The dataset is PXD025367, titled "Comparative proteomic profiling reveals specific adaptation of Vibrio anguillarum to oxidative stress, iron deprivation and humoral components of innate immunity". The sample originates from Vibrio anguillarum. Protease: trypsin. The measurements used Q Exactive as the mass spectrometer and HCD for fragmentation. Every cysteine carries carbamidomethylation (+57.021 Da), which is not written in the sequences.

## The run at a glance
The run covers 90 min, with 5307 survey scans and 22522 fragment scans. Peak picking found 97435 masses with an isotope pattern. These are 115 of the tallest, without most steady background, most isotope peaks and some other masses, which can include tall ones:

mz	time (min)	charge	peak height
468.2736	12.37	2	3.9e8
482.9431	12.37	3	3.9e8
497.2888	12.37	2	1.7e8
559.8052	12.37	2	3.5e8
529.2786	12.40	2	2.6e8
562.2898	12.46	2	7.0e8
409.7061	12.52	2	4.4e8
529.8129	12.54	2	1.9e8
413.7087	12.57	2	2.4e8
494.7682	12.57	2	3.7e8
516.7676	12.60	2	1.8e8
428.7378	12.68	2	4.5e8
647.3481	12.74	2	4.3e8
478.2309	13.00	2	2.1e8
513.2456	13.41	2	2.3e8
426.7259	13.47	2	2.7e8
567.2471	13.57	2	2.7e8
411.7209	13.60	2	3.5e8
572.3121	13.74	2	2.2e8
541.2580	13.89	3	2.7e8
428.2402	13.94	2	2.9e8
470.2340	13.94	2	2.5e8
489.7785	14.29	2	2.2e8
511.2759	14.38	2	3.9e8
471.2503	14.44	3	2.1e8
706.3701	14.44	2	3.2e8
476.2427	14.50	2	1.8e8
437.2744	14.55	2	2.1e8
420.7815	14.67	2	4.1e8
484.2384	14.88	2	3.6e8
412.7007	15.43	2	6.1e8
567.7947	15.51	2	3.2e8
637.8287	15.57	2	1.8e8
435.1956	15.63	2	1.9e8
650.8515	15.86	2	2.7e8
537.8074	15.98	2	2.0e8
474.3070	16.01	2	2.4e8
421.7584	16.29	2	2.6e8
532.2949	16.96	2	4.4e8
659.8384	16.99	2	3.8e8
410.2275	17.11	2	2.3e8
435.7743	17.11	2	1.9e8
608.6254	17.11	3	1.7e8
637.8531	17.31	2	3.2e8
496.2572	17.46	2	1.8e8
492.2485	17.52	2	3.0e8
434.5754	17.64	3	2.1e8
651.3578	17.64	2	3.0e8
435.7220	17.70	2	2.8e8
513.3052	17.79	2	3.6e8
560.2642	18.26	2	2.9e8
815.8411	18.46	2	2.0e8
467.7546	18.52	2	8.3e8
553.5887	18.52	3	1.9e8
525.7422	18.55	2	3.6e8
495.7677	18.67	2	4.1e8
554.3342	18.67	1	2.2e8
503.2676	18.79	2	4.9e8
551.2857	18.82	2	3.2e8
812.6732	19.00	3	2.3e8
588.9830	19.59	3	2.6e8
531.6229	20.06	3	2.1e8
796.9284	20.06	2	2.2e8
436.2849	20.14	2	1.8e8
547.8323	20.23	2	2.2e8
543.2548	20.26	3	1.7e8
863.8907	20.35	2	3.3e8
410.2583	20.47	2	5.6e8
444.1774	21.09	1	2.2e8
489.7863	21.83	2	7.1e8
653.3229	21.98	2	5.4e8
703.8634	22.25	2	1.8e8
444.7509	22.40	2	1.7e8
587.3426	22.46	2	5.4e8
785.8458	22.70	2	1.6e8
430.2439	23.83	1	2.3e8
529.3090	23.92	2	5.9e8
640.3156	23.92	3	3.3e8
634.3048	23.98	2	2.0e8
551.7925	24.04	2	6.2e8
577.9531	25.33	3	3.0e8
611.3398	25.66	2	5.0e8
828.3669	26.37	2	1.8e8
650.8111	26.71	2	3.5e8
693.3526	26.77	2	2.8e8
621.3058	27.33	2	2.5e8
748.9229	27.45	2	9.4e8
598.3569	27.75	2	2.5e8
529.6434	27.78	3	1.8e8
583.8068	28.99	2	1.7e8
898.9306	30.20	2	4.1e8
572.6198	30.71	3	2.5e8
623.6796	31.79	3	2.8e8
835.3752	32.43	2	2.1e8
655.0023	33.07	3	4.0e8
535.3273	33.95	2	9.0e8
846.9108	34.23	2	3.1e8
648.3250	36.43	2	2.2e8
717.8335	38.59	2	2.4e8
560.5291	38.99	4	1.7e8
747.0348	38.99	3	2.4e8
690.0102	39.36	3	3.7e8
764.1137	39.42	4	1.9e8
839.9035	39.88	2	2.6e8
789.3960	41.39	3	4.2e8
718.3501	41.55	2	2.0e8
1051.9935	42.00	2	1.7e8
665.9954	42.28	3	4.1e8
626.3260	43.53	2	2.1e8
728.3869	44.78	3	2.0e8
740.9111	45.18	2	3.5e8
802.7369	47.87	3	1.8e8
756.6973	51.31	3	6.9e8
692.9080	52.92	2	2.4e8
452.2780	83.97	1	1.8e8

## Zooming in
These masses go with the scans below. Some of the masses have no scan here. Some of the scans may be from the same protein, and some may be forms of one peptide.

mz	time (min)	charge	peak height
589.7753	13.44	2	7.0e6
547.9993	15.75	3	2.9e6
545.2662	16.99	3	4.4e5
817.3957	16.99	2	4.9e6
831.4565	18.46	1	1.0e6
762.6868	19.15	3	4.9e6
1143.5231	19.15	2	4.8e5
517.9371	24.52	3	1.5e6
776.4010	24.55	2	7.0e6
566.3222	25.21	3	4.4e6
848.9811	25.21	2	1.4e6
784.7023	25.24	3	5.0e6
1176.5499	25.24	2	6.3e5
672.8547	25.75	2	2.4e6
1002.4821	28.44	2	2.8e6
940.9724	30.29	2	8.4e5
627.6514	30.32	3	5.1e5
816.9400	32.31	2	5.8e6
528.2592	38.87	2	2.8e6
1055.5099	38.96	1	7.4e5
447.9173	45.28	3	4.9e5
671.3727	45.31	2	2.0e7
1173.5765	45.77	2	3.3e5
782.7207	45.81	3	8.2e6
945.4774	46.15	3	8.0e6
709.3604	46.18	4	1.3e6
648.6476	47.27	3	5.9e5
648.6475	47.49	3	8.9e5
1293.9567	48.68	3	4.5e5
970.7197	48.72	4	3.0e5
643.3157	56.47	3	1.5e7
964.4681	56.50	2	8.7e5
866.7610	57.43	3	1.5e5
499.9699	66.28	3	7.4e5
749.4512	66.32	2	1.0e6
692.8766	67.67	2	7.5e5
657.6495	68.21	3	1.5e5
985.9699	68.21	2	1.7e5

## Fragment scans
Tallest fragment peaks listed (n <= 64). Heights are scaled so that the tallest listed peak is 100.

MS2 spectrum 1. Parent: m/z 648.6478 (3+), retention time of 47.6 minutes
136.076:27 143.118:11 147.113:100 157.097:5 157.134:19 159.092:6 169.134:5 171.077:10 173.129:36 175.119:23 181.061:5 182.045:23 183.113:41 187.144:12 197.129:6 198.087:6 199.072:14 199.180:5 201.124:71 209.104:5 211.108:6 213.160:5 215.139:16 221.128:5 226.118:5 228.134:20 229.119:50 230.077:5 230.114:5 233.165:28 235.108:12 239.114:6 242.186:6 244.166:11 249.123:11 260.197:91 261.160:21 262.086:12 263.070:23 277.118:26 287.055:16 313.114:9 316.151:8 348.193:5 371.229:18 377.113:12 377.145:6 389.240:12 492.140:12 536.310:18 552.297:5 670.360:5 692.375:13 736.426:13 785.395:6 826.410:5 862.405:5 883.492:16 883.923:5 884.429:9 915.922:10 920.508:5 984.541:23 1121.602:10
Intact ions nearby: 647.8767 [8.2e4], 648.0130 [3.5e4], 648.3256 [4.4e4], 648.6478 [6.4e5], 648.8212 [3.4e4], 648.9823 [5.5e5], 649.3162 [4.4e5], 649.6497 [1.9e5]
Match: LDM[Oxidation]NDFAHTFSLFEIK 99%
Fragment assignments: 147.113: y1; 201.124: a2; 209.104: int. AH; 211.108: b2-H2O; 221.128: int. TF-CO; 229.119: b2; 230.077: int. ND; 233.165: int. LF-CO; 235.108: int. FS; 239.114: int. HT; 242.186: y2-H2O; 249.123: int. TF; 260.197: y2; 261.160: int. LF; 262.086: int. M[Oxidation]N; 263.070: int. DM[Oxidation]; 277.118: int. FE; 348.193: int. FSL; 371.229: y3-H2O; 377.113: int. DM[Oxidation]N; 377.145: int. NDF; 389.240: y3; 492.140: int. DM[Oxidation]ND; 536.310: y4; 552.297: y9-H2O(2+); 670.360: y11(2+); 736.426: y6; 883.492: y7; 883.923: y15-CH4SO(2+); 884.429: y15-CH4SO(2+) isotope; 915.922: y15(2+); 984.541: y8; 1121.602: y9

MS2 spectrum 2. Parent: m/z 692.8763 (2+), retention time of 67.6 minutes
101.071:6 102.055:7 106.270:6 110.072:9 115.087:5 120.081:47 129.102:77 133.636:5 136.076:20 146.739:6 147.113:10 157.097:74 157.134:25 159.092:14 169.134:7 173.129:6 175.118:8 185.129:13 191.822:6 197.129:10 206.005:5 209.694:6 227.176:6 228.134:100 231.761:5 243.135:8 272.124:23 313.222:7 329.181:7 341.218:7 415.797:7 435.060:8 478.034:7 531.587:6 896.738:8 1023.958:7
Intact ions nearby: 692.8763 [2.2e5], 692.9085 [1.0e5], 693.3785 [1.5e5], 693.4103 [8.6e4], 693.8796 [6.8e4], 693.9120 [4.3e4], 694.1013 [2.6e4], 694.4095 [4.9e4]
Match: unknown

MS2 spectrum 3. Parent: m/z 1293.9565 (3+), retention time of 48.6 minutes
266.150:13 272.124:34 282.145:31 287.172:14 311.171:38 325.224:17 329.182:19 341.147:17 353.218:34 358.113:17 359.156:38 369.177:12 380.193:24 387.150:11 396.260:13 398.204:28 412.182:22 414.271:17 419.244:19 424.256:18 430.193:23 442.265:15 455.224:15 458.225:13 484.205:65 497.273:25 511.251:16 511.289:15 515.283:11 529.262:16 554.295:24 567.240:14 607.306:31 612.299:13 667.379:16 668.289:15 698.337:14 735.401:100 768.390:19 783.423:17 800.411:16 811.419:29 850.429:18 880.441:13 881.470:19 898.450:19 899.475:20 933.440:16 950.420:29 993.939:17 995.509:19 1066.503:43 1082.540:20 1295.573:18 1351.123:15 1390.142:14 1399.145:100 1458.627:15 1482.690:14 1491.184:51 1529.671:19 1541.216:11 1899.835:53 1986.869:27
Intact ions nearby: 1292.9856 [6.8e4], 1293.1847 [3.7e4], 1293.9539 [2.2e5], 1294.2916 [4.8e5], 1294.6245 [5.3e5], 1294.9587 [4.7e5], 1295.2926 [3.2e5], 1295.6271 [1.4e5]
Match: GLSIASGVDVPSPPSSDTLLSPSWAYNDSEDKGMMIR 90%
Fragment assignments: 272.124: int. GVD; 282.145: int. PSP; 329.182: int. IASG; 353.218: b4-H2O; 359.156: int. SGVD; 369.177: int. SPPS; 387.150: int. PSSD; 414.271: a5; 419.244: y3; 424.256: b5-H2O; 430.193: int. EDKG; 442.265: b5; 484.205: int. PPSSD; 511.289: b6-H2O; 607.306: y5; 667.379: b8-H2O; 735.401: y6; 800.411: b9; 850.429: y7; 881.470: b10-H2O; 899.475: b10; 950.420: y16(2+); 993.939: y17(2+); 1066.503: y9; 1295.573: y11; 1390.142: y25-H2O(2+); 1399.145: y25(2+); 1458.627: y12; 1491.184: y27(2+); 1529.671: y13; 1899.835: y16; 1986.869: y17

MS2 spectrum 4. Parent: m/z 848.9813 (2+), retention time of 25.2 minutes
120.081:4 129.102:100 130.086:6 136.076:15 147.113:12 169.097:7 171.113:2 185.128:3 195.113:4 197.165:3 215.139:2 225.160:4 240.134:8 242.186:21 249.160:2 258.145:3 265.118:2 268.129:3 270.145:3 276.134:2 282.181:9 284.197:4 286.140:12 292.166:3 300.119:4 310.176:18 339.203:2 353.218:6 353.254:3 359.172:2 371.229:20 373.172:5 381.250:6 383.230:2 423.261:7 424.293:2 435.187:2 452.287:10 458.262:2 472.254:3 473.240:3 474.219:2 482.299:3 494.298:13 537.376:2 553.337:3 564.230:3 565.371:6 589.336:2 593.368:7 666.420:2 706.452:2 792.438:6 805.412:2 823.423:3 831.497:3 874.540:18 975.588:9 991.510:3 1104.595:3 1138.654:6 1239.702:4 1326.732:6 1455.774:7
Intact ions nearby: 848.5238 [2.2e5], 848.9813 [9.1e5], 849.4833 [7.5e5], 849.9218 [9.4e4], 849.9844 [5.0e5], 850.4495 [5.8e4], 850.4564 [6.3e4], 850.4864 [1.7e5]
Match: LKESTYTPAIVALYK 99%
Fragment assignments: 129.102: y1-H2O; 130.086: y1-NH3; 136.076: immonium Y; 147.113: y1; 169.097: int. PA; 171.113: int. VA; 185.128: int. AI; 225.160: b2-NH3; 240.134: int. KE-H2O; 242.186: b2; 258.145: int. KE; 265.118: int. TY; 270.145: int. TPA; 282.181: int. PAI; 284.197: int. AIV; 292.166: y2-H2O; 310.176: y2; 353.218: b3-H2O; 371.229: b3; 381.250: int. PAIV; 383.230: int. TPAI; 423.261: y3; 452.287: int. PAIVA; 458.262: b4; 494.298: y4; 565.371: int. PAIVAL; 593.368: y5; 706.452: y6; 792.438: y14(2+); 805.412: b7-H2O; 823.423: b7; 874.540: y8; 975.588: y9; 991.510: b9; 1104.595: b10; 1138.654: y10; 1239.702: y11; 1326.732: y12; 1455.774: y13

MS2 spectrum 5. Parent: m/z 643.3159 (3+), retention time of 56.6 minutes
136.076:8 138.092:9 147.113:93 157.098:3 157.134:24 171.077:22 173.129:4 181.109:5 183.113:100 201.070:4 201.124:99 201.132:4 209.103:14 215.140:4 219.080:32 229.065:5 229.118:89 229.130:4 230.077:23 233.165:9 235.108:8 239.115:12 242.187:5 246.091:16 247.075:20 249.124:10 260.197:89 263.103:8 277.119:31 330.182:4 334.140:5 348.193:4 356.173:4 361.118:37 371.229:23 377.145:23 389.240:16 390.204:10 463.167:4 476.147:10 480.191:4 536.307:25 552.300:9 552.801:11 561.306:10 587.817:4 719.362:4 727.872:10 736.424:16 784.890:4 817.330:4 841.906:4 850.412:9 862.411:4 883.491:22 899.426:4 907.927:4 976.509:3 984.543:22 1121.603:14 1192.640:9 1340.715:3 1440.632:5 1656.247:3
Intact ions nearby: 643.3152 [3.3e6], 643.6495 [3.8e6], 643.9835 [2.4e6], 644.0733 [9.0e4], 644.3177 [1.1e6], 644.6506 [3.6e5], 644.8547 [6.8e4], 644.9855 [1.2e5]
Against scan 1, this peptide measures about 16.00 Da lighter. Shared peaks include that scan's y1, y2, y3, y4, y6, y7, y8 and y9. Shifted by that mass, divided by the ion's charge: scan 1's y15(2+) to 907.927.
Match: LDMNDFAHTFSLFEIK 99%
Fragment assignments: 147.113: y1; 181.109: int. AH-CO; 201.124: a2; 209.103: int. AH; 219.080: int. DM-CO; 229.118: b2; 230.077: int. ND; 235.108: int. FS; 239.115: int. HT; 242.187: y2-H2O; 246.091: int. MN; 247.075: int. DM; 249.124: int. TF; 260.197: y2; 263.103: int. DF; 277.119: int. FE; 330.182: int. FSL-H2O; 334.140: int. DFA; 348.193: int. FSL; 356.173: int. FAH; 361.118: int. DMN; 371.229: y3-H2O; 377.145: int. NDF; 389.240: y3; 390.204: int. LFE; 476.147: int. DMND; 536.307: y4; 552.300: y9-H2O(2+); 552.801: y9-H2O(2+) isotope; 561.306: y9(2+); 587.817: y10-H2O(2+); 719.362: y12-NH3(2+); 727.872: y12(2+); 736.424: y6; 784.890: y13(2+); 841.906: y14-NH3(2+); 850.412: y14(2+); 883.491: y7; 907.927: y15(2+); 984.543: y8; 1121.603: y9; 1192.640: y10

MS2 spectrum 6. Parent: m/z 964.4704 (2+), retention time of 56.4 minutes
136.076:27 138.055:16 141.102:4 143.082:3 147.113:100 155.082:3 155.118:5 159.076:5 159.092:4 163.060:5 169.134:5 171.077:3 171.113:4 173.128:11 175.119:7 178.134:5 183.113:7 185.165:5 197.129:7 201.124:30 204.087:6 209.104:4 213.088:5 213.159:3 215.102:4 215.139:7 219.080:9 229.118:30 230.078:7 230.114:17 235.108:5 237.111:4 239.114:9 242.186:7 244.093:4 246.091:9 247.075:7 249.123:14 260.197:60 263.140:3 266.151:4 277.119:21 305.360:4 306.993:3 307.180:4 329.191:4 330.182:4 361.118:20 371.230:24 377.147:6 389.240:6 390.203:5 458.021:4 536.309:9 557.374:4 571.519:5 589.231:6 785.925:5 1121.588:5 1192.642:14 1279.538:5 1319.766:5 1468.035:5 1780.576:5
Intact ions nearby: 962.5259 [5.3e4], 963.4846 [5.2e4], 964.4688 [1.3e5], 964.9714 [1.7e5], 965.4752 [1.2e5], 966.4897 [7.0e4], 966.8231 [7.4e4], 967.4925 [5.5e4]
The same neutral mass as scan 5, at another charge and at about the same time. Recurring here: scan 5's b2, y1, y2, y3, y4 and y10.
Match: LDMNDFAHTFSLFEIK 99%
Fragment assignments: 147.113: y1; 201.124: a2; 209.104: int. AH; 219.080: int. DM-CO; 229.118: b2; 230.078: int. ND; 235.108: int. FS; 239.114: int. HT; 242.186: y2-H2O; 246.091: int. MN; 247.075: int. DM; 249.123: int. TF; 260.197: y2; 277.119: int. FE; 361.118: int. DMN; 371.230: y3-H2O; 377.147: int. NDF; 389.240: y3; 390.203: int. LFE; 536.309: y4; 589.231: b5; 1192.642: y10; 1279.538: b11

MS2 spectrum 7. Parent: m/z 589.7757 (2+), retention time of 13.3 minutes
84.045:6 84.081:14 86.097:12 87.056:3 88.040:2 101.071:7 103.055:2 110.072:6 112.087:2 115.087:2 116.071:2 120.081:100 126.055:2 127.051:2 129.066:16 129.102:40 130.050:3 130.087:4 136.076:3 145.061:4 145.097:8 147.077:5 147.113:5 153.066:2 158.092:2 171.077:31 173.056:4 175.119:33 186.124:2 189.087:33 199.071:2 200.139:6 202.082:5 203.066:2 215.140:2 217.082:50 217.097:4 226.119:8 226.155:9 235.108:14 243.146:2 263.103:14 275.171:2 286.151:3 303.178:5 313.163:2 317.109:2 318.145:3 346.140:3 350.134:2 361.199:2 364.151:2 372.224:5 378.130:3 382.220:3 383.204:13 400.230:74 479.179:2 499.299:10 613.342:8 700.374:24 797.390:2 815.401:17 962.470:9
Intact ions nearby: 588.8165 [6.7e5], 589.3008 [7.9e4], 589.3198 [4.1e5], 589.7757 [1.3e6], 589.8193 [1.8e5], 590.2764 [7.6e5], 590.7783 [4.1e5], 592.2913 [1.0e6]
Match: TDFDSNVPQR 99%
Fragment assignments: 84.045: immonium Q-NH3; 87.056: immonium N; 88.040: immonium D; 101.071: immonium Q; 112.087: immonium R-NH3; 120.081: immonium F; 158.092: y1-NH3; 175.119: y1; 189.087: a2; 199.071: b2-H2O; 202.082: int. SN; 203.066: int. DS; 217.082: b2; 226.119: int. PQ; 235.108: int. DF-CO; 263.103: int. DF; 286.151: y2-NH3; 303.178: y2; 317.109: int. DSN; 346.140: b3-H2O; 350.134: int. FDS; 364.151: b3; 378.130: int. DFD; 382.220: y3-H2O; 383.204: y3-NH3; 400.230: y3; 479.179: b4; 499.299: y4; 613.342: y5; 700.374: y6; 797.390: y7-H2O; 815.401: y7; 962.470: y8

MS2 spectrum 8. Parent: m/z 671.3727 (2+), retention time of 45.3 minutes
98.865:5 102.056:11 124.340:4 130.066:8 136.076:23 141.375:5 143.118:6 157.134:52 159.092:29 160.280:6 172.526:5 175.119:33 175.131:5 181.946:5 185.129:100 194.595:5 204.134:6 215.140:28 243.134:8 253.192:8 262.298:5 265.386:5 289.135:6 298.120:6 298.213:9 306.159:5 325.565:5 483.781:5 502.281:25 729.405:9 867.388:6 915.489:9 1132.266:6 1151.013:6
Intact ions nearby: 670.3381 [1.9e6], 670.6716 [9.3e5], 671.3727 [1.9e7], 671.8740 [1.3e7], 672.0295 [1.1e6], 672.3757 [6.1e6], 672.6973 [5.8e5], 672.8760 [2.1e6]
Match: LALEWNLPVMR 99%
Fragment assignments: 102.056: immonium E; 157.134: a2; 159.092: immonium W; 175.119: y1; 185.129: b2; 215.140: int. LE-CO; 243.134: int. LE; 289.135: y2-NH3; 298.213: b3; 306.159: y2; 502.281: y4; 729.405: y6; 915.489: y7

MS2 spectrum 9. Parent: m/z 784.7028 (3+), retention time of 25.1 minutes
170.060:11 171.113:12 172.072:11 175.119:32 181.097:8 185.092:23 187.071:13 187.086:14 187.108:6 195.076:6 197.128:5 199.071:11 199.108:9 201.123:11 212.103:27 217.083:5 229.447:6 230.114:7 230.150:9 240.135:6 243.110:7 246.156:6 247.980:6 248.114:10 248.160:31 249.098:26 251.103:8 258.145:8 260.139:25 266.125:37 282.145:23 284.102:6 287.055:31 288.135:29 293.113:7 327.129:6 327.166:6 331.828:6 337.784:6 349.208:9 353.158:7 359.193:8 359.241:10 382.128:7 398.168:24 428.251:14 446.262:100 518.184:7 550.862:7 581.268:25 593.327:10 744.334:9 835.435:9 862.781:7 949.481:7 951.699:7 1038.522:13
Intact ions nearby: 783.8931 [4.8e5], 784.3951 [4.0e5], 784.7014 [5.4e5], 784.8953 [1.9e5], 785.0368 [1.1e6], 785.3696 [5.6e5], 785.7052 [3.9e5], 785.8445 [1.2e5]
Match: HQSIDYESGVTWNGNAFPTTK 99%
Fragment assignments: 230.150: y2-H2O; 240.135: int. GVT-H2O; 243.110: int. GNA; 248.114: b2-H2O; 248.160: y2; 249.098: b2-NH3; 258.145: int. GVT; 266.125: b2; 349.208: y3; 353.158: b3; 428.251: y4-H2O; 446.262: y4; 581.268: b5; 593.327: y5; 744.334: b6; 835.435: y8; 949.481: y9

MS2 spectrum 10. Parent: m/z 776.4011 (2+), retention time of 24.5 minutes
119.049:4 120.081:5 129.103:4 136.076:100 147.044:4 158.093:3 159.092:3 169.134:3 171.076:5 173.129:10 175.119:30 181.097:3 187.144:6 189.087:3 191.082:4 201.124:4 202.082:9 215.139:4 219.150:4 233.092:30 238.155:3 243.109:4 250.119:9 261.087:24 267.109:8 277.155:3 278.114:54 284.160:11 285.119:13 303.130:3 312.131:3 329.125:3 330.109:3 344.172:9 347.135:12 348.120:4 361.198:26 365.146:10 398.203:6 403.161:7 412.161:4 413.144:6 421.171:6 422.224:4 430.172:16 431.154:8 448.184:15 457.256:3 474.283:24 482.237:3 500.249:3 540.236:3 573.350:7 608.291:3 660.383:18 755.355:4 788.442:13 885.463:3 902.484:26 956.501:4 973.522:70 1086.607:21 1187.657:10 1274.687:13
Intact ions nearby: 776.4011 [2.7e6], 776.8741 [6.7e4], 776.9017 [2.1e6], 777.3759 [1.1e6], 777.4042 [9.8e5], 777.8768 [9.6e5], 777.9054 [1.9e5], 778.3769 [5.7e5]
Match: YNSTIANQSVIWR 99%
Fragment assignments: 136.076: immonium Y; 158.093: y1-NH3; 159.092: immonium W; 171.076: int. ST-H2O; 175.119: y1; 187.144: int. TI-CO; 189.087: int. ST; 202.082: int. NS; 215.139: int. TI; 243.109: int. NQ; 250.119: a2; 261.087: b2-NH3; 278.114: b2; 285.119: int. NST-H2O; 303.130: int. NST; 344.172: y2-NH3; 347.135: b3-H2O; 348.120: b3-NH3; 361.198: y2; 365.146: b3; 448.184: b4-H2O; 457.256: y3-NH3; 474.283: y3; 573.350: y4; 660.383: y5; 788.442: y6; 885.463: y7-NH3; 902.484: y7; 956.501: y8-NH3; 973.522: y8; 1086.607: y9; 1187.657: y10; 1274.687: y11

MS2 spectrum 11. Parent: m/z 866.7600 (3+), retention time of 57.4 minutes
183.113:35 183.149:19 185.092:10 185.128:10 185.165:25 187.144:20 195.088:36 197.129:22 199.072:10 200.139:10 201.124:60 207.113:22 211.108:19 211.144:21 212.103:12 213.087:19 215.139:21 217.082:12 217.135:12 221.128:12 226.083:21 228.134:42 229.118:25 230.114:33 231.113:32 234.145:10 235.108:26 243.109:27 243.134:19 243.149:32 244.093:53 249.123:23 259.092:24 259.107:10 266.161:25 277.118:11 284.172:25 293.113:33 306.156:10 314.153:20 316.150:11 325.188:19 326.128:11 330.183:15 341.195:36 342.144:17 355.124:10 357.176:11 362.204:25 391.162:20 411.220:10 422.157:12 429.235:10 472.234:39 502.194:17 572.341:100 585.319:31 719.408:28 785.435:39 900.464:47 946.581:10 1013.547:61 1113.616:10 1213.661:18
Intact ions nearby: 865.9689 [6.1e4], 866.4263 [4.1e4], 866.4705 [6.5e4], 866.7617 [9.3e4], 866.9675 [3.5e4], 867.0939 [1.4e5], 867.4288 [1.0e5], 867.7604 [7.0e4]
Match: LNQDQFAYEEFTVIDTVIMGHK 90%
Fragment assignments: 200.139: a2; 211.108: b2-NH3; 228.134: b2; 266.161: y2-H2O; 284.172: y2; 316.150: int. DTV; 326.128: int. MGH; 341.195: y3; 391.162: int. DQF; 422.157: int. YEE; 429.235: int. TVID; 472.234: y4; 585.319: y5; 785.435: y7; 900.464: y8; 1013.547: y9; 1213.661: y11

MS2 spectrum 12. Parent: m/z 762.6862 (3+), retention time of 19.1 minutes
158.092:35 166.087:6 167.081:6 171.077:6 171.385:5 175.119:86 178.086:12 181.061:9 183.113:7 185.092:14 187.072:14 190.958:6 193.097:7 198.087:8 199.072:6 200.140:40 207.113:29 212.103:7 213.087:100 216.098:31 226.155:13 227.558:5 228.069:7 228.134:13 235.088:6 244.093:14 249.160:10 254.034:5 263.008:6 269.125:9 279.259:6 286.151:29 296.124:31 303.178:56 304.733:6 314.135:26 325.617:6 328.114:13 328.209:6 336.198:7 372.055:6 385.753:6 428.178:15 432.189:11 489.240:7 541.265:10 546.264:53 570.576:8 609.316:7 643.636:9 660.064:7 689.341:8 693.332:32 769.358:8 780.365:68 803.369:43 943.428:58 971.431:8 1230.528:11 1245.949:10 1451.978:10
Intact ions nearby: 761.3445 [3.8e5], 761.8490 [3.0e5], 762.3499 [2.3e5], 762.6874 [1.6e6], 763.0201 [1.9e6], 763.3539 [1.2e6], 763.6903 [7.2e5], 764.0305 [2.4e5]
Match: KPNGYQDPDTNIYSFGGEQR 99%
Fragment assignments: 158.092: y1-NH3; 175.119: y1; 185.092: int. DP-CO; 187.072: int. GE; 198.087: int. TN-H2O; 200.140: int. NI-CO; 212.103: int. PN; 213.087: int. DP; 216.098: int. TN; 226.155: b2; 228.134: int. NI; 244.093: int. QD; 269.125: int. PNG; 286.151: y2-NH3; 296.124: int. PDT-H2O; 303.178: y2; 314.135: int. PDT; 328.114: int. DPD; 428.178: int. PDTN; 432.189: int. PNGY; 489.240: y4; 541.265: int. PDTNI; 546.264: y5; 693.332: y6; 780.365: y7; 803.369: b7; 943.428: y8

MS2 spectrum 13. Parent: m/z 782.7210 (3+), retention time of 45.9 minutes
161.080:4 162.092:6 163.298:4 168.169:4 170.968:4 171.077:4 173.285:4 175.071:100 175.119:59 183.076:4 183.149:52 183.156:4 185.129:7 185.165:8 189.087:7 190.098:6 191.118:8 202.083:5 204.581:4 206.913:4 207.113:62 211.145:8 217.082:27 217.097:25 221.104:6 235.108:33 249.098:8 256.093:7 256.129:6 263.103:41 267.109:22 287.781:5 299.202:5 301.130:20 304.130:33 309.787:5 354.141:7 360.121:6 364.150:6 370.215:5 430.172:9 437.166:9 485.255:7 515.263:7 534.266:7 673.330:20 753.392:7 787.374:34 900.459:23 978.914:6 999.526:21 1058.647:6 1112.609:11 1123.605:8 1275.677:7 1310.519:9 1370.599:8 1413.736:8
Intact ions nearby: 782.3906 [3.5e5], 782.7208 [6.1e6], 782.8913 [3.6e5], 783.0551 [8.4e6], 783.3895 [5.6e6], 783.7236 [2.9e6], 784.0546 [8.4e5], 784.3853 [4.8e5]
Match: SSFDTGPIEHYLVLNSTYFR 99%
Fragment assignments: 175.071: b2; 175.119: y1; 256.129: int. TGP; 304.130: b3-H2O; 364.150: int. FDT; 430.172: int. EHY; 437.166: b4; 485.255: y3; 673.330: y5; 753.392: int. PIEHYL; 787.374: y6; 900.459: y7; 999.526: y8; 1112.609: y9; 1275.677: y10

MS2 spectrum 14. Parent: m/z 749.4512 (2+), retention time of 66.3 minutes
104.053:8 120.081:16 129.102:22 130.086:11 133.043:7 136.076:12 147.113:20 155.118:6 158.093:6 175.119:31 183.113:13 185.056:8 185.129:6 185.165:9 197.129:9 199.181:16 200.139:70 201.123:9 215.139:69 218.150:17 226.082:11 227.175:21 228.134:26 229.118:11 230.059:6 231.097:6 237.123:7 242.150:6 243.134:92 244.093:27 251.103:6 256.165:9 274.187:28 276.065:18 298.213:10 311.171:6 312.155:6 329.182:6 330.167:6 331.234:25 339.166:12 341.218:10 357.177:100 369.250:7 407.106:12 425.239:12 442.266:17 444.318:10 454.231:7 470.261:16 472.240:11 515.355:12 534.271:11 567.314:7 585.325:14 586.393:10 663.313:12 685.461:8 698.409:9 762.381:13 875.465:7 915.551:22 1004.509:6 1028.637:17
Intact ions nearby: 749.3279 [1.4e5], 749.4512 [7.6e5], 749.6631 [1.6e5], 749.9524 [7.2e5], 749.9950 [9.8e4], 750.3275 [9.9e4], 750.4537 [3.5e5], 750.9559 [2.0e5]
Match: IENILTEVAAILAK 99%
Fragment assignments: 129.102: y1-H2O; 130.086: y1-NH3; 147.113: y1; 185.129: int. AI; 199.181: int. IL-CO; 200.139: y2-H2O; 201.123: y2-NH3; 215.139: a2; 218.150: y2; 226.082: int. EN-H2O; 227.175: int. IL; 228.134: int. NI; 229.118: int. EV; 231.097: int. TE; 242.150: int. VAA; 243.134: b2; 244.093: int. EN; 256.165: int. AAI; 298.213: int. AIL; 312.155: int. TEV-H2O; 329.182: a3; 330.167: int. TEV; 331.234: y3; 339.166: b3-H2O; 341.218: int. NIL; 357.177: b3; 369.250: int. AAIL; 442.266: a4; 444.318: y4; 470.261: b4; 515.355: y5; 586.393: y6; 685.461: y7; 915.551: y9; 1028.637: y10

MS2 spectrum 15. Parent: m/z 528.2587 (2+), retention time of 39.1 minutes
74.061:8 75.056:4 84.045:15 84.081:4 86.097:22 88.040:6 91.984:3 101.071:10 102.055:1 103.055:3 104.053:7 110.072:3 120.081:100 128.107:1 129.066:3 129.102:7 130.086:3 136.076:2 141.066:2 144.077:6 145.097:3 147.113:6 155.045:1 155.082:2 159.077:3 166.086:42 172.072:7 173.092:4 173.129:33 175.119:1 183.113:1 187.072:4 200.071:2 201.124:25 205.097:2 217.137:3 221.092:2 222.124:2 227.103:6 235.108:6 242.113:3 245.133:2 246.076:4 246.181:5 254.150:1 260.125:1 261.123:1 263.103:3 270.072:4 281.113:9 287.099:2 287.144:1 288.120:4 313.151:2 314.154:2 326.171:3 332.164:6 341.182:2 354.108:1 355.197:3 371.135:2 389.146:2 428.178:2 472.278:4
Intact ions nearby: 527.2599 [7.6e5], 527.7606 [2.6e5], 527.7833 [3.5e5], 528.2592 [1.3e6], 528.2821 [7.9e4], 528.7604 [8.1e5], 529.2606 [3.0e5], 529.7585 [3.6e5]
Match: TVMLSATADF 90%
Fragment assignments: 74.061: a1; 86.097: immonium L/I; 88.040: immonium D; 104.053: immonium M; 120.081: immonium F; 141.066: int. SA-H2O; 145.097: int. AT-CO; 155.082: int. AT-H2O; 159.077: int. SA; 166.086: y1; 173.092: int. AT; 173.129: a2; 183.113: b2-H2O; 187.072: int. AD; 201.124: b2; 217.137: int. ML-CO; 242.113: int. SAT-H2O; 245.133: int. ML; 260.125: int. SAT; 263.103: y2-H2O; 281.113: y2; 288.120: int. TAD; 314.154: b3-H2O; 332.164: b3

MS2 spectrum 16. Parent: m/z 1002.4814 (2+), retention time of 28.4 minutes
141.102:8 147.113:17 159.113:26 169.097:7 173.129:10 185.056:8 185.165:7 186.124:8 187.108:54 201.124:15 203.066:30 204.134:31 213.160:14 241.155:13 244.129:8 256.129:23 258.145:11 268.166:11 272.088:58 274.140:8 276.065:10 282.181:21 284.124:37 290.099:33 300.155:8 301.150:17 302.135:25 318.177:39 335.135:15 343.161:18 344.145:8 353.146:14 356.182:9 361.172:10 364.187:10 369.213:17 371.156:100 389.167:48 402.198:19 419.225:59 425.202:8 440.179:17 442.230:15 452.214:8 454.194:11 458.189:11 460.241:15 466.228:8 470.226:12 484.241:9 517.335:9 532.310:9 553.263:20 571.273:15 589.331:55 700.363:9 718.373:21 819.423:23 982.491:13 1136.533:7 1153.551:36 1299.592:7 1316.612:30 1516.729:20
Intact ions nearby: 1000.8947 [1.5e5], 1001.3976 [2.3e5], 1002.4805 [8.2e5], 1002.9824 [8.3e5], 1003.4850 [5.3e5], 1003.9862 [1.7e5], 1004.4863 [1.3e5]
Match: VSDSVSLYGNYTEGLTNGK 99%
Fragment assignments: 147.113: y1; 159.113: a2; 169.097: b2-H2O; 173.129: int. SL-CO; 185.056: int. SD-H2O; 186.124: y2-H2O; 187.108: b2; 201.124: int. SL; 203.066: int. SD; 204.134: y2; 272.088: int. SDS-H2O; 274.140: a3; 284.124: b3-H2O; 290.099: int. SDS; 300.155: int. EGL; 301.150: y3-NH3; 302.135: b3; 318.177: y3; 335.135: int. YGN; 361.172: a4; 364.187: int. SLY; 371.156: b4-H2O; 389.167: b4; 402.198: y4-NH3; 419.225: y4; 470.226: b5-H2O; 532.310: y5; 589.331: y6; 700.363: y7-H2O; 718.373: y7; 819.423: y8; 982.491: y9; 1136.533: y11-NH3; 1153.551: y11; 1299.592: y12-NH3; 1316.612: y12; 1516.729: y14

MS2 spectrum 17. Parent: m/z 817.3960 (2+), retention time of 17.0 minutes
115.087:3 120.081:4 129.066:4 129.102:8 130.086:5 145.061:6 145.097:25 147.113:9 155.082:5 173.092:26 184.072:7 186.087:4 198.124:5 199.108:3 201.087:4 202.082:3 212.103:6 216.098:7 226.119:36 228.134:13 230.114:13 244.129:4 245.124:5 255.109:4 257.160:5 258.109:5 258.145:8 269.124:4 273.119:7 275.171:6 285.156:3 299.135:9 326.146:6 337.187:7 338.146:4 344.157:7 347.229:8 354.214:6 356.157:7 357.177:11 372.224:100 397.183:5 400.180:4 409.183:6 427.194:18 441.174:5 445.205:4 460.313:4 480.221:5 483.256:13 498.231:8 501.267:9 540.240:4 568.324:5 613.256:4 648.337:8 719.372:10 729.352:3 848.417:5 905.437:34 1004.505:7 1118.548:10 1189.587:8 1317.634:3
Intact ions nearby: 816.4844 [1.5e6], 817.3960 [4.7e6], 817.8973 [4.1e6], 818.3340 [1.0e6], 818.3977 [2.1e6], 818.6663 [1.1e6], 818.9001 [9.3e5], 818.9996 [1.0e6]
Match: TAGSGAANVGEAFEPQK 99%
Fragment assignments: 120.081: immonium F; 129.066: int. AG; 129.102: y1-H2O; 130.086: y1-NH3; 145.061: int. GS; 145.097: a2; 147.113: y1; 155.082: b2-H2O; 173.092: b2; 184.072: int. GSG-H2O; 186.087: int. AN; 198.124: int. PQ-CO; 201.087: int. EA; 202.082: int. GSG; 212.103: b3-H2O; 216.098: int. AGS; 226.119: int. PQ; 230.114: b3; 257.160: y2-H2O; 258.109: int. GEA; 258.145: y2-NH3; 273.119: int. AGSG; 275.171: y2; 285.156: int. ANV; 299.135: b4-H2O; 354.214: y3-H2O; 356.157: b5-H2O; 357.177: int. VGEA; 372.224: y3; 400.180: int. NVGE; 427.194: b6-H2O; 445.205: b6; 483.256: y4-H2O; 498.231: b7-H2O; 501.267: y4; 613.256: b8-NH3; 648.337: y5; 719.372: y6; 729.352: b9; 848.417: y7; 905.437: y8; 1004.505: y9; 1118.548: y10; 1189.587: y11; 1317.634: y13

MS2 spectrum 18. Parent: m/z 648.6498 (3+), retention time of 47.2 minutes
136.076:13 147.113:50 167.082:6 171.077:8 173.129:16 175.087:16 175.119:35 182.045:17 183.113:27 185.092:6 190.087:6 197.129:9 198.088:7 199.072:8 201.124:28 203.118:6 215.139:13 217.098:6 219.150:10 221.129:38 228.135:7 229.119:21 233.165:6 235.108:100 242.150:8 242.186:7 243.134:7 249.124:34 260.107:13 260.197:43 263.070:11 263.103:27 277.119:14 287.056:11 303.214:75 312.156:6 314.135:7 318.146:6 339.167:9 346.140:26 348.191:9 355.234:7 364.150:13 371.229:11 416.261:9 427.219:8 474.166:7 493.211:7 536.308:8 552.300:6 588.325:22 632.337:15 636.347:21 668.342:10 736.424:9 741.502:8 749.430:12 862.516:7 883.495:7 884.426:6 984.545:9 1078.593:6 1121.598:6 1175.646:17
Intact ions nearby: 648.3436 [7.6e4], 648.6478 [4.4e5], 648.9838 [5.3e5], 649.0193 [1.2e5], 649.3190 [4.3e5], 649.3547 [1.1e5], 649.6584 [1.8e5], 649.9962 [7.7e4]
Same precursor as scan 1 and at about the same time. Recurring here: that scan's b2, y1, y2, y4, y6, y7, y8 and y9.
Match: LDM[Oxidation]NDFAHTFSLFEIK 98%
Fragment assignments: 147.113: y1; 201.124: a2; 229.119: b2; 242.186: y2-H2O; 260.197: y2; 312.156: b3-CH4SO; 371.229: y3-H2O; 536.308: y4; 552.300: y9-H2O(2+); 736.424: y6; 883.495: y7; 984.545: y8; 1121.598: y9

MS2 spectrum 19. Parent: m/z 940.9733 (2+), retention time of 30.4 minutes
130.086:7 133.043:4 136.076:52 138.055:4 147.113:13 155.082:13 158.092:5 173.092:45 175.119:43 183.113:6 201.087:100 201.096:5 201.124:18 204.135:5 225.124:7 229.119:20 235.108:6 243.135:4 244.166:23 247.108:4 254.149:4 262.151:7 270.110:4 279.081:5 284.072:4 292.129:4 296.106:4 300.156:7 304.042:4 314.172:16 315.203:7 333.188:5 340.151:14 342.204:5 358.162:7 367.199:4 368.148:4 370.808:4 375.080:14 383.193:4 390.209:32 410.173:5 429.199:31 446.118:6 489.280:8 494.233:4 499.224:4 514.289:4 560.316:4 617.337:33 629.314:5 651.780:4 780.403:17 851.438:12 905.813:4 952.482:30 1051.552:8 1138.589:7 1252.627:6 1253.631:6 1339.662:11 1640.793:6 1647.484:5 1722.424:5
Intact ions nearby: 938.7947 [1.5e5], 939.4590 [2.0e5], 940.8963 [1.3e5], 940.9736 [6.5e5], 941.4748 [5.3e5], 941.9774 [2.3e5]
Match: AELDLSNSVTAYGAVGASR 99%
Fragment assignments: 136.076: immonium Y; 158.092: y1-NH3; 173.092: a2; 175.119: y1; 183.113: int. LS-H2O; 201.087: b2; 201.124: int. LS; 225.124: int. EL-H2O; 229.119: int. LD; 235.108: int. AY; 243.135: int. EL; 262.151: y2; 292.129: int. AYG; 314.172: b3; 333.188: y3; 340.151: int. ELD-H2O; 342.204: int. LDL; 358.162: int. ELD; 390.209: y4; 429.199: b4; 489.280: y5; 560.316: y6; 617.337: y7; 629.314: b6; 780.403: y8; 851.438: y9; 952.482: y10; 1051.552: y11; 1138.589: y12; 1252.627: y13; 1253.631: y13 isotope; 1339.662: y14

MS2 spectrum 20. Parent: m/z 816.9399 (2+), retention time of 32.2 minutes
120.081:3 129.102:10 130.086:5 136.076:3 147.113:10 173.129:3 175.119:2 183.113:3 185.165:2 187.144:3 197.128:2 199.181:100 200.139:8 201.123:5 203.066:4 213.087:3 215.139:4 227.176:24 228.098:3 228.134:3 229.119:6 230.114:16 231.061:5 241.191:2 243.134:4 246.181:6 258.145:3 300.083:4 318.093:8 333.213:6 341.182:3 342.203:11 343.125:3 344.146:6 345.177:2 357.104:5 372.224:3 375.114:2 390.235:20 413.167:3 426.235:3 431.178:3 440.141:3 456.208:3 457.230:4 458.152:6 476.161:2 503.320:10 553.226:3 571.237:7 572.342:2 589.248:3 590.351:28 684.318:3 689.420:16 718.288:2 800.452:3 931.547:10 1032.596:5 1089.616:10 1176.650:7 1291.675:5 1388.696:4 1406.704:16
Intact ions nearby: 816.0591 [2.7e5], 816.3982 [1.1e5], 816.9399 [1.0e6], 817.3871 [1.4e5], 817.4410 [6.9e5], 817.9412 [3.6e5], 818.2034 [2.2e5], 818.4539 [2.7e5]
Match: IIDDSGTLEVSLGSVK 99%
Fragment assignments: 129.102: y1-H2O; 130.086: y1-NH3; 147.113: y1; 173.129: int. SL-CO; 183.113: int. SL-H2O; 187.144: int. TL-CO; 197.128: int. TL-H2O; 199.181: a2; 201.123: int. SL; 203.066: int. DS; 215.139: int. TL; 227.176: b2; 229.119: int. ID; 231.061: int. DD; 243.134: int. LE; 246.181: y2; 258.145: int. SLG; 300.083: int. DDS-H2O; 318.093: int. DDS; 333.213: y3; 342.203: b3; 344.146: int. IDD; 345.177: int. SLGS; 372.224: y4-H2O; 375.114: int. DDSG; 390.235: y4; 431.178: int. IDDS; 457.230: b4; 503.320: y5; 572.342: y6-H2O; 590.351: y6; 684.318: b7-H2O; 689.420: y7; 800.452: y8-H2O; 931.547: y9; 1032.596: y10; 1089.616: y11; 1176.650: y12; 1291.675: y13; 1388.696: y14-H2O; 1406.704: y14

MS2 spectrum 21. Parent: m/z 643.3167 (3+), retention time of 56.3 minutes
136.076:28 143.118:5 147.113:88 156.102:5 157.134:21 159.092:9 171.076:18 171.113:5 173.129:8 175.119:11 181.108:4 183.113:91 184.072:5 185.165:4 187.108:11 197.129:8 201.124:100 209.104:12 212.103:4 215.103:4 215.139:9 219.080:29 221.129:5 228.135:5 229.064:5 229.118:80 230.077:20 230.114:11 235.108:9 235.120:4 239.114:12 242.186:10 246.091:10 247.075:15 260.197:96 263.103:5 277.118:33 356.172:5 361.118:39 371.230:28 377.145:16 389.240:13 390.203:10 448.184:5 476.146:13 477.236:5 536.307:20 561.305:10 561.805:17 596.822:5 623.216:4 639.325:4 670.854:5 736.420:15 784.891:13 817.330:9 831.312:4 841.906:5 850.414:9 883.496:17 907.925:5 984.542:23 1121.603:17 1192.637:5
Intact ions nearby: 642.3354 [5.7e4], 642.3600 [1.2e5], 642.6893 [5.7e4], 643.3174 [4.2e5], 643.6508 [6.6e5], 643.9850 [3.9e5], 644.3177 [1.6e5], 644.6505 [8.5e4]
Same neutral mass as scan 6, in a different charge state and at about the same time. Recurring here: scan 6's b2, y1, y2, y3, y4 and y10.
Match: LDMNDFAHTFSLFEIK 99%
Fragment assignments: 147.113: y1; 181.108: int. AH-CO; 201.124: a2; 209.104: int. AH; 219.080: int. DM-CO; 229.118: b2; 230.077: int. ND; 235.108: int. FS; 239.114: int. HT; 242.186: y2-H2O; 246.091: int. MN; 247.075: int. DM; 260.197: y2; 263.103: int. DF; 277.118: int. FE; 356.172: int. FAH; 361.118: int. DMN; 371.230: y3-H2O; 377.145: int. NDF; 389.240: y3; 390.203: int. LFE; 448.184: int. NDFA; 476.146: int. DMND; 477.236: int. SLFE; 536.307: y4; 561.305: y9(2+); 596.822: y10(2+); 736.420: y6; 784.891: y13(2+); 841.906: y14-NH3(2+); 850.414: y14(2+); 883.496: y7; 907.925: y15(2+); 984.542: y8; 1121.603: y9; 1192.637: y10

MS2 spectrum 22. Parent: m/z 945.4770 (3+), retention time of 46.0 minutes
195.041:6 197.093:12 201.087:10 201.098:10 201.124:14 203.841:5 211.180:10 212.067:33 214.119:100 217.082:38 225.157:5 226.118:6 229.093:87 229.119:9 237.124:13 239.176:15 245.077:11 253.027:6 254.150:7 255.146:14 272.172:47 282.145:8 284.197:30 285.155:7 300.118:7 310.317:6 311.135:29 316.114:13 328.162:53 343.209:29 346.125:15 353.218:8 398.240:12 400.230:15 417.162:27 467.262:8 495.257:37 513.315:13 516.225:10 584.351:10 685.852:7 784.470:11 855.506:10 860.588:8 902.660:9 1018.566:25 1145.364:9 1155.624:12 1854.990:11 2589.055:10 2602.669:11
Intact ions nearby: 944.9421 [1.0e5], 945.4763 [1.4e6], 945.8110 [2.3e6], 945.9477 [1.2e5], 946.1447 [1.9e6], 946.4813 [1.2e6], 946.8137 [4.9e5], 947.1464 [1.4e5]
Match: LAVNNVTDEAYWTTTHYASLALGAPR 90%
Fragment assignments: 226.118: int. GAP; 255.146: y2-NH3; 272.172: y2; 284.197: b3; 285.155: int. AVN; 316.114: int. DEA; 328.162: int. VNN; 343.209: y3; 346.125: int. TDE; 398.240: b4; 400.230: y4; 417.162: int. TDEA; 495.257: b5-NH3; 513.315: y5; 584.351: y6; 784.470: y8; 855.506: y9; 1018.566: y10; 1155.624: y11

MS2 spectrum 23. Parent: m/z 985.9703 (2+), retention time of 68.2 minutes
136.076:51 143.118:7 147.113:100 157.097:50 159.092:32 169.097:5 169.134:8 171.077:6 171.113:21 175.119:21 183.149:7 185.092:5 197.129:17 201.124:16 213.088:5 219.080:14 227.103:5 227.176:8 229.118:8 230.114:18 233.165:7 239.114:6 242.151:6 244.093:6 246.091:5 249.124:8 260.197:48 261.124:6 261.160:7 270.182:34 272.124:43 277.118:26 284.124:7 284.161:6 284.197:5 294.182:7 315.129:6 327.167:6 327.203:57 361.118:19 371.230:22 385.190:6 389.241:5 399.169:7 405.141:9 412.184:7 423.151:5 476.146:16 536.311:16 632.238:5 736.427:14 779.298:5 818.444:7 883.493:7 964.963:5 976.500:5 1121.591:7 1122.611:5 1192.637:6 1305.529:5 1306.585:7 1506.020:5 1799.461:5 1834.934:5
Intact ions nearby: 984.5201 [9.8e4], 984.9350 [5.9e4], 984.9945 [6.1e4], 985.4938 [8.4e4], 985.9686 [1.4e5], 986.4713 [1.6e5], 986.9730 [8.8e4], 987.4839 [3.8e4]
Against scan 21, this peptide measures about 43.00 Da heavier. The peaks in common include scan 21's y1, y2, y3, y4, y6, y7, y9 and y10. Shifted by that mass: that scan's b2 to 272.124.
Match: [Carbamyl]-LDMNDFAHTFSLFEIK 90%
Fragment assignments: 147.113: y1; 157.097: b1; 260.197: y2; 272.124: b2; 361.118: int. DMN; 371.230: y3-H2O; 389.241: y3; 476.146: int. DMND; 536.311: y4; 632.238: b5; 736.427: y6; 779.298: b6; 883.493: y7; 1121.591: y9; 1192.637: y10; 1305.529: b11-NH3

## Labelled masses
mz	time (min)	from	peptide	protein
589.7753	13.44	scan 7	TDFDSNVPQR	TonB-dependent receptor (A0AAW4ADP1)
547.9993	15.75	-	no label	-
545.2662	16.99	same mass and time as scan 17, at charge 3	TAGSGAANVGEAFEPQK	TonB-dependent receptor (A0AAW4ADP1)
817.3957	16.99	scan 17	TAGSGAANVGEAFEPQK	TonB-dependent receptor (A0AAW4ADP1)
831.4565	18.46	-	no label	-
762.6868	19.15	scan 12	KPNGYQDPDTNIYSFGGEQR	TonB-dependent receptor (A0AAW4ADP1)
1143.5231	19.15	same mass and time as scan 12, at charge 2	KPNGYQDPDTNIYSFGGEQR	TonB-dependent receptor (A0AAW4ADP1)
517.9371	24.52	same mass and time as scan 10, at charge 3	YNSTIANQSVIWR	TonB-dependent receptor (A0AAW4ADP1)
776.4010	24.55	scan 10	YNSTIANQSVIWR	TonB-dependent receptor (A0AAW4ADP1)
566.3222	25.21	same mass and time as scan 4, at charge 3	LKESTYTPAIVALYK	TonB-dependent receptor (A0AAW4ADP1)
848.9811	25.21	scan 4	LKESTYTPAIVALYK	TonB-dependent receptor (A0AAW4ADP1)
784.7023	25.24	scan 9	HQSIDYESGVTWNGNAFPTTK	TonB-dependent receptor (A0AAW4ADP1)
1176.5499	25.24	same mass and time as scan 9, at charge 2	HQSIDYESGVTWNGNAFPTTK	TonB-dependent receptor (A0AAW4ADP1)
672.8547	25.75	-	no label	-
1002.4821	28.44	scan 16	VSDSVSLYGNYTEGLTNGK	TonB-dependent receptor (A0AAW4ADP1)
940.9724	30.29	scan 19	AELDLSNSVTAYGAVGASR	TonB-dependent receptor (A0AAW4ADP1)
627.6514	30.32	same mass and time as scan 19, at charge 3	AELDLSNSVTAYGAVGASR	TonB-dependent receptor (A0AAW4ADP1)
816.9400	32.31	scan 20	IIDDSGTLEVSLGSVK	TonB-dependent receptor (A0AAW4ADP1)
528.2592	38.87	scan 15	TVMLSATADF	TonB-dependent receptor (A0AAW4ADP1)
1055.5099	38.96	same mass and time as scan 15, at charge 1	TVMLSATADF	TonB-dependent receptor (A0AAW4ADP1)
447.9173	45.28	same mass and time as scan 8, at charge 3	LALEWNLPVMR	TonB-dependent receptor (A0AAW4ADP1)
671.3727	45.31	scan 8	LALEWNLPVMR	TonB-dependent receptor (A0AAW4ADP1)
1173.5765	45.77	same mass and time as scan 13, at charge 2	SSFDTGPIEHYLVLNSTYFR	TonB-dependent receptor (A0AAW4ADP1)
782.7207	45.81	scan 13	SSFDTGPIEHYLVLNSTYFR	TonB-dependent receptor (A0AAW4ADP1)
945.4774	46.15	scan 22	LAVNNVTDEAYWTTTHYASLALGAPR	TonB-dependent receptor (A0AAW4ADP1)
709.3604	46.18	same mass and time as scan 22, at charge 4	LAVNNVTDEAYWTTTHYASLALGAPR	TonB-dependent receptor (A0AAW4ADP1)
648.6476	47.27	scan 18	LDM[Oxidation]NDFAHTFSLFEIK	TonB-dependent receptor (A0AAW4ADP1)
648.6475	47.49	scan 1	LDM[Oxidation]NDFAHTFSLFEIK	TonB-dependent receptor (A0AAW4ADP1)
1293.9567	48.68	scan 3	GLSIASGVDVPSPPSSDTLLSPSWAYNDSEDKGMMIR	TonB-dependent receptor (A0AAW4ADP1)
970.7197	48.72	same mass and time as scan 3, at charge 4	GLSIASGVDVPSPPSSDTLLSPSWAYNDSEDKGMMIR	TonB-dependent receptor (A0AAW4ADP1)
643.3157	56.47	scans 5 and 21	LDMNDFAHTFSLFEIK	TonB-dependent receptor (A0AAW4ADP1)
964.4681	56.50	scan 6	LDMNDFAHTFSLFEIK	TonB-dependent receptor (A0AAW4ADP1)
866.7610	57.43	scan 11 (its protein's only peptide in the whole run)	LNQDQFAYEEFTVIDTVIMGHK	Probable ATP-binding protein YbiT (A0AAW4AIP3) (rests on one peptide)
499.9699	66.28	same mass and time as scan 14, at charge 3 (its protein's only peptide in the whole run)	IENILTEVAAILAK	UPF0352 protein DYL72_02600 (A0A191W576) (rests on one peptide)
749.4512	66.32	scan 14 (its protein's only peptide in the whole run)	IENILTEVAAILAK	UPF0352 protein DYL72_02600 (A0A191W576) (rests on one peptide)
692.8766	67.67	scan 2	no label	-
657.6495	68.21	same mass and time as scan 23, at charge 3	[Carbamyl]-LDMNDFAHTFSLFEIK	TonB-dependent receptor (A0AAW4ADP1)
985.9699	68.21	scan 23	[Carbamyl]-LDMNDFAHTFSLFEIK	TonB-dependent receptor (A0AAW4ADP1)

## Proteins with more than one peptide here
- Scans 1, 3, 4, 5, 6, 7, 8, 9, 10, 12, 13, 15, 16, 17, 18, 19, 20, 21, 22 and 23: 15 peptides of TonB-dependent receptor (EAY07_17695, A0AAW4ADP1). These scans cover residues 280-345, 348-363, 377-396, 464-535, 545-580, 632-642 and 678-726 of its 726 residues.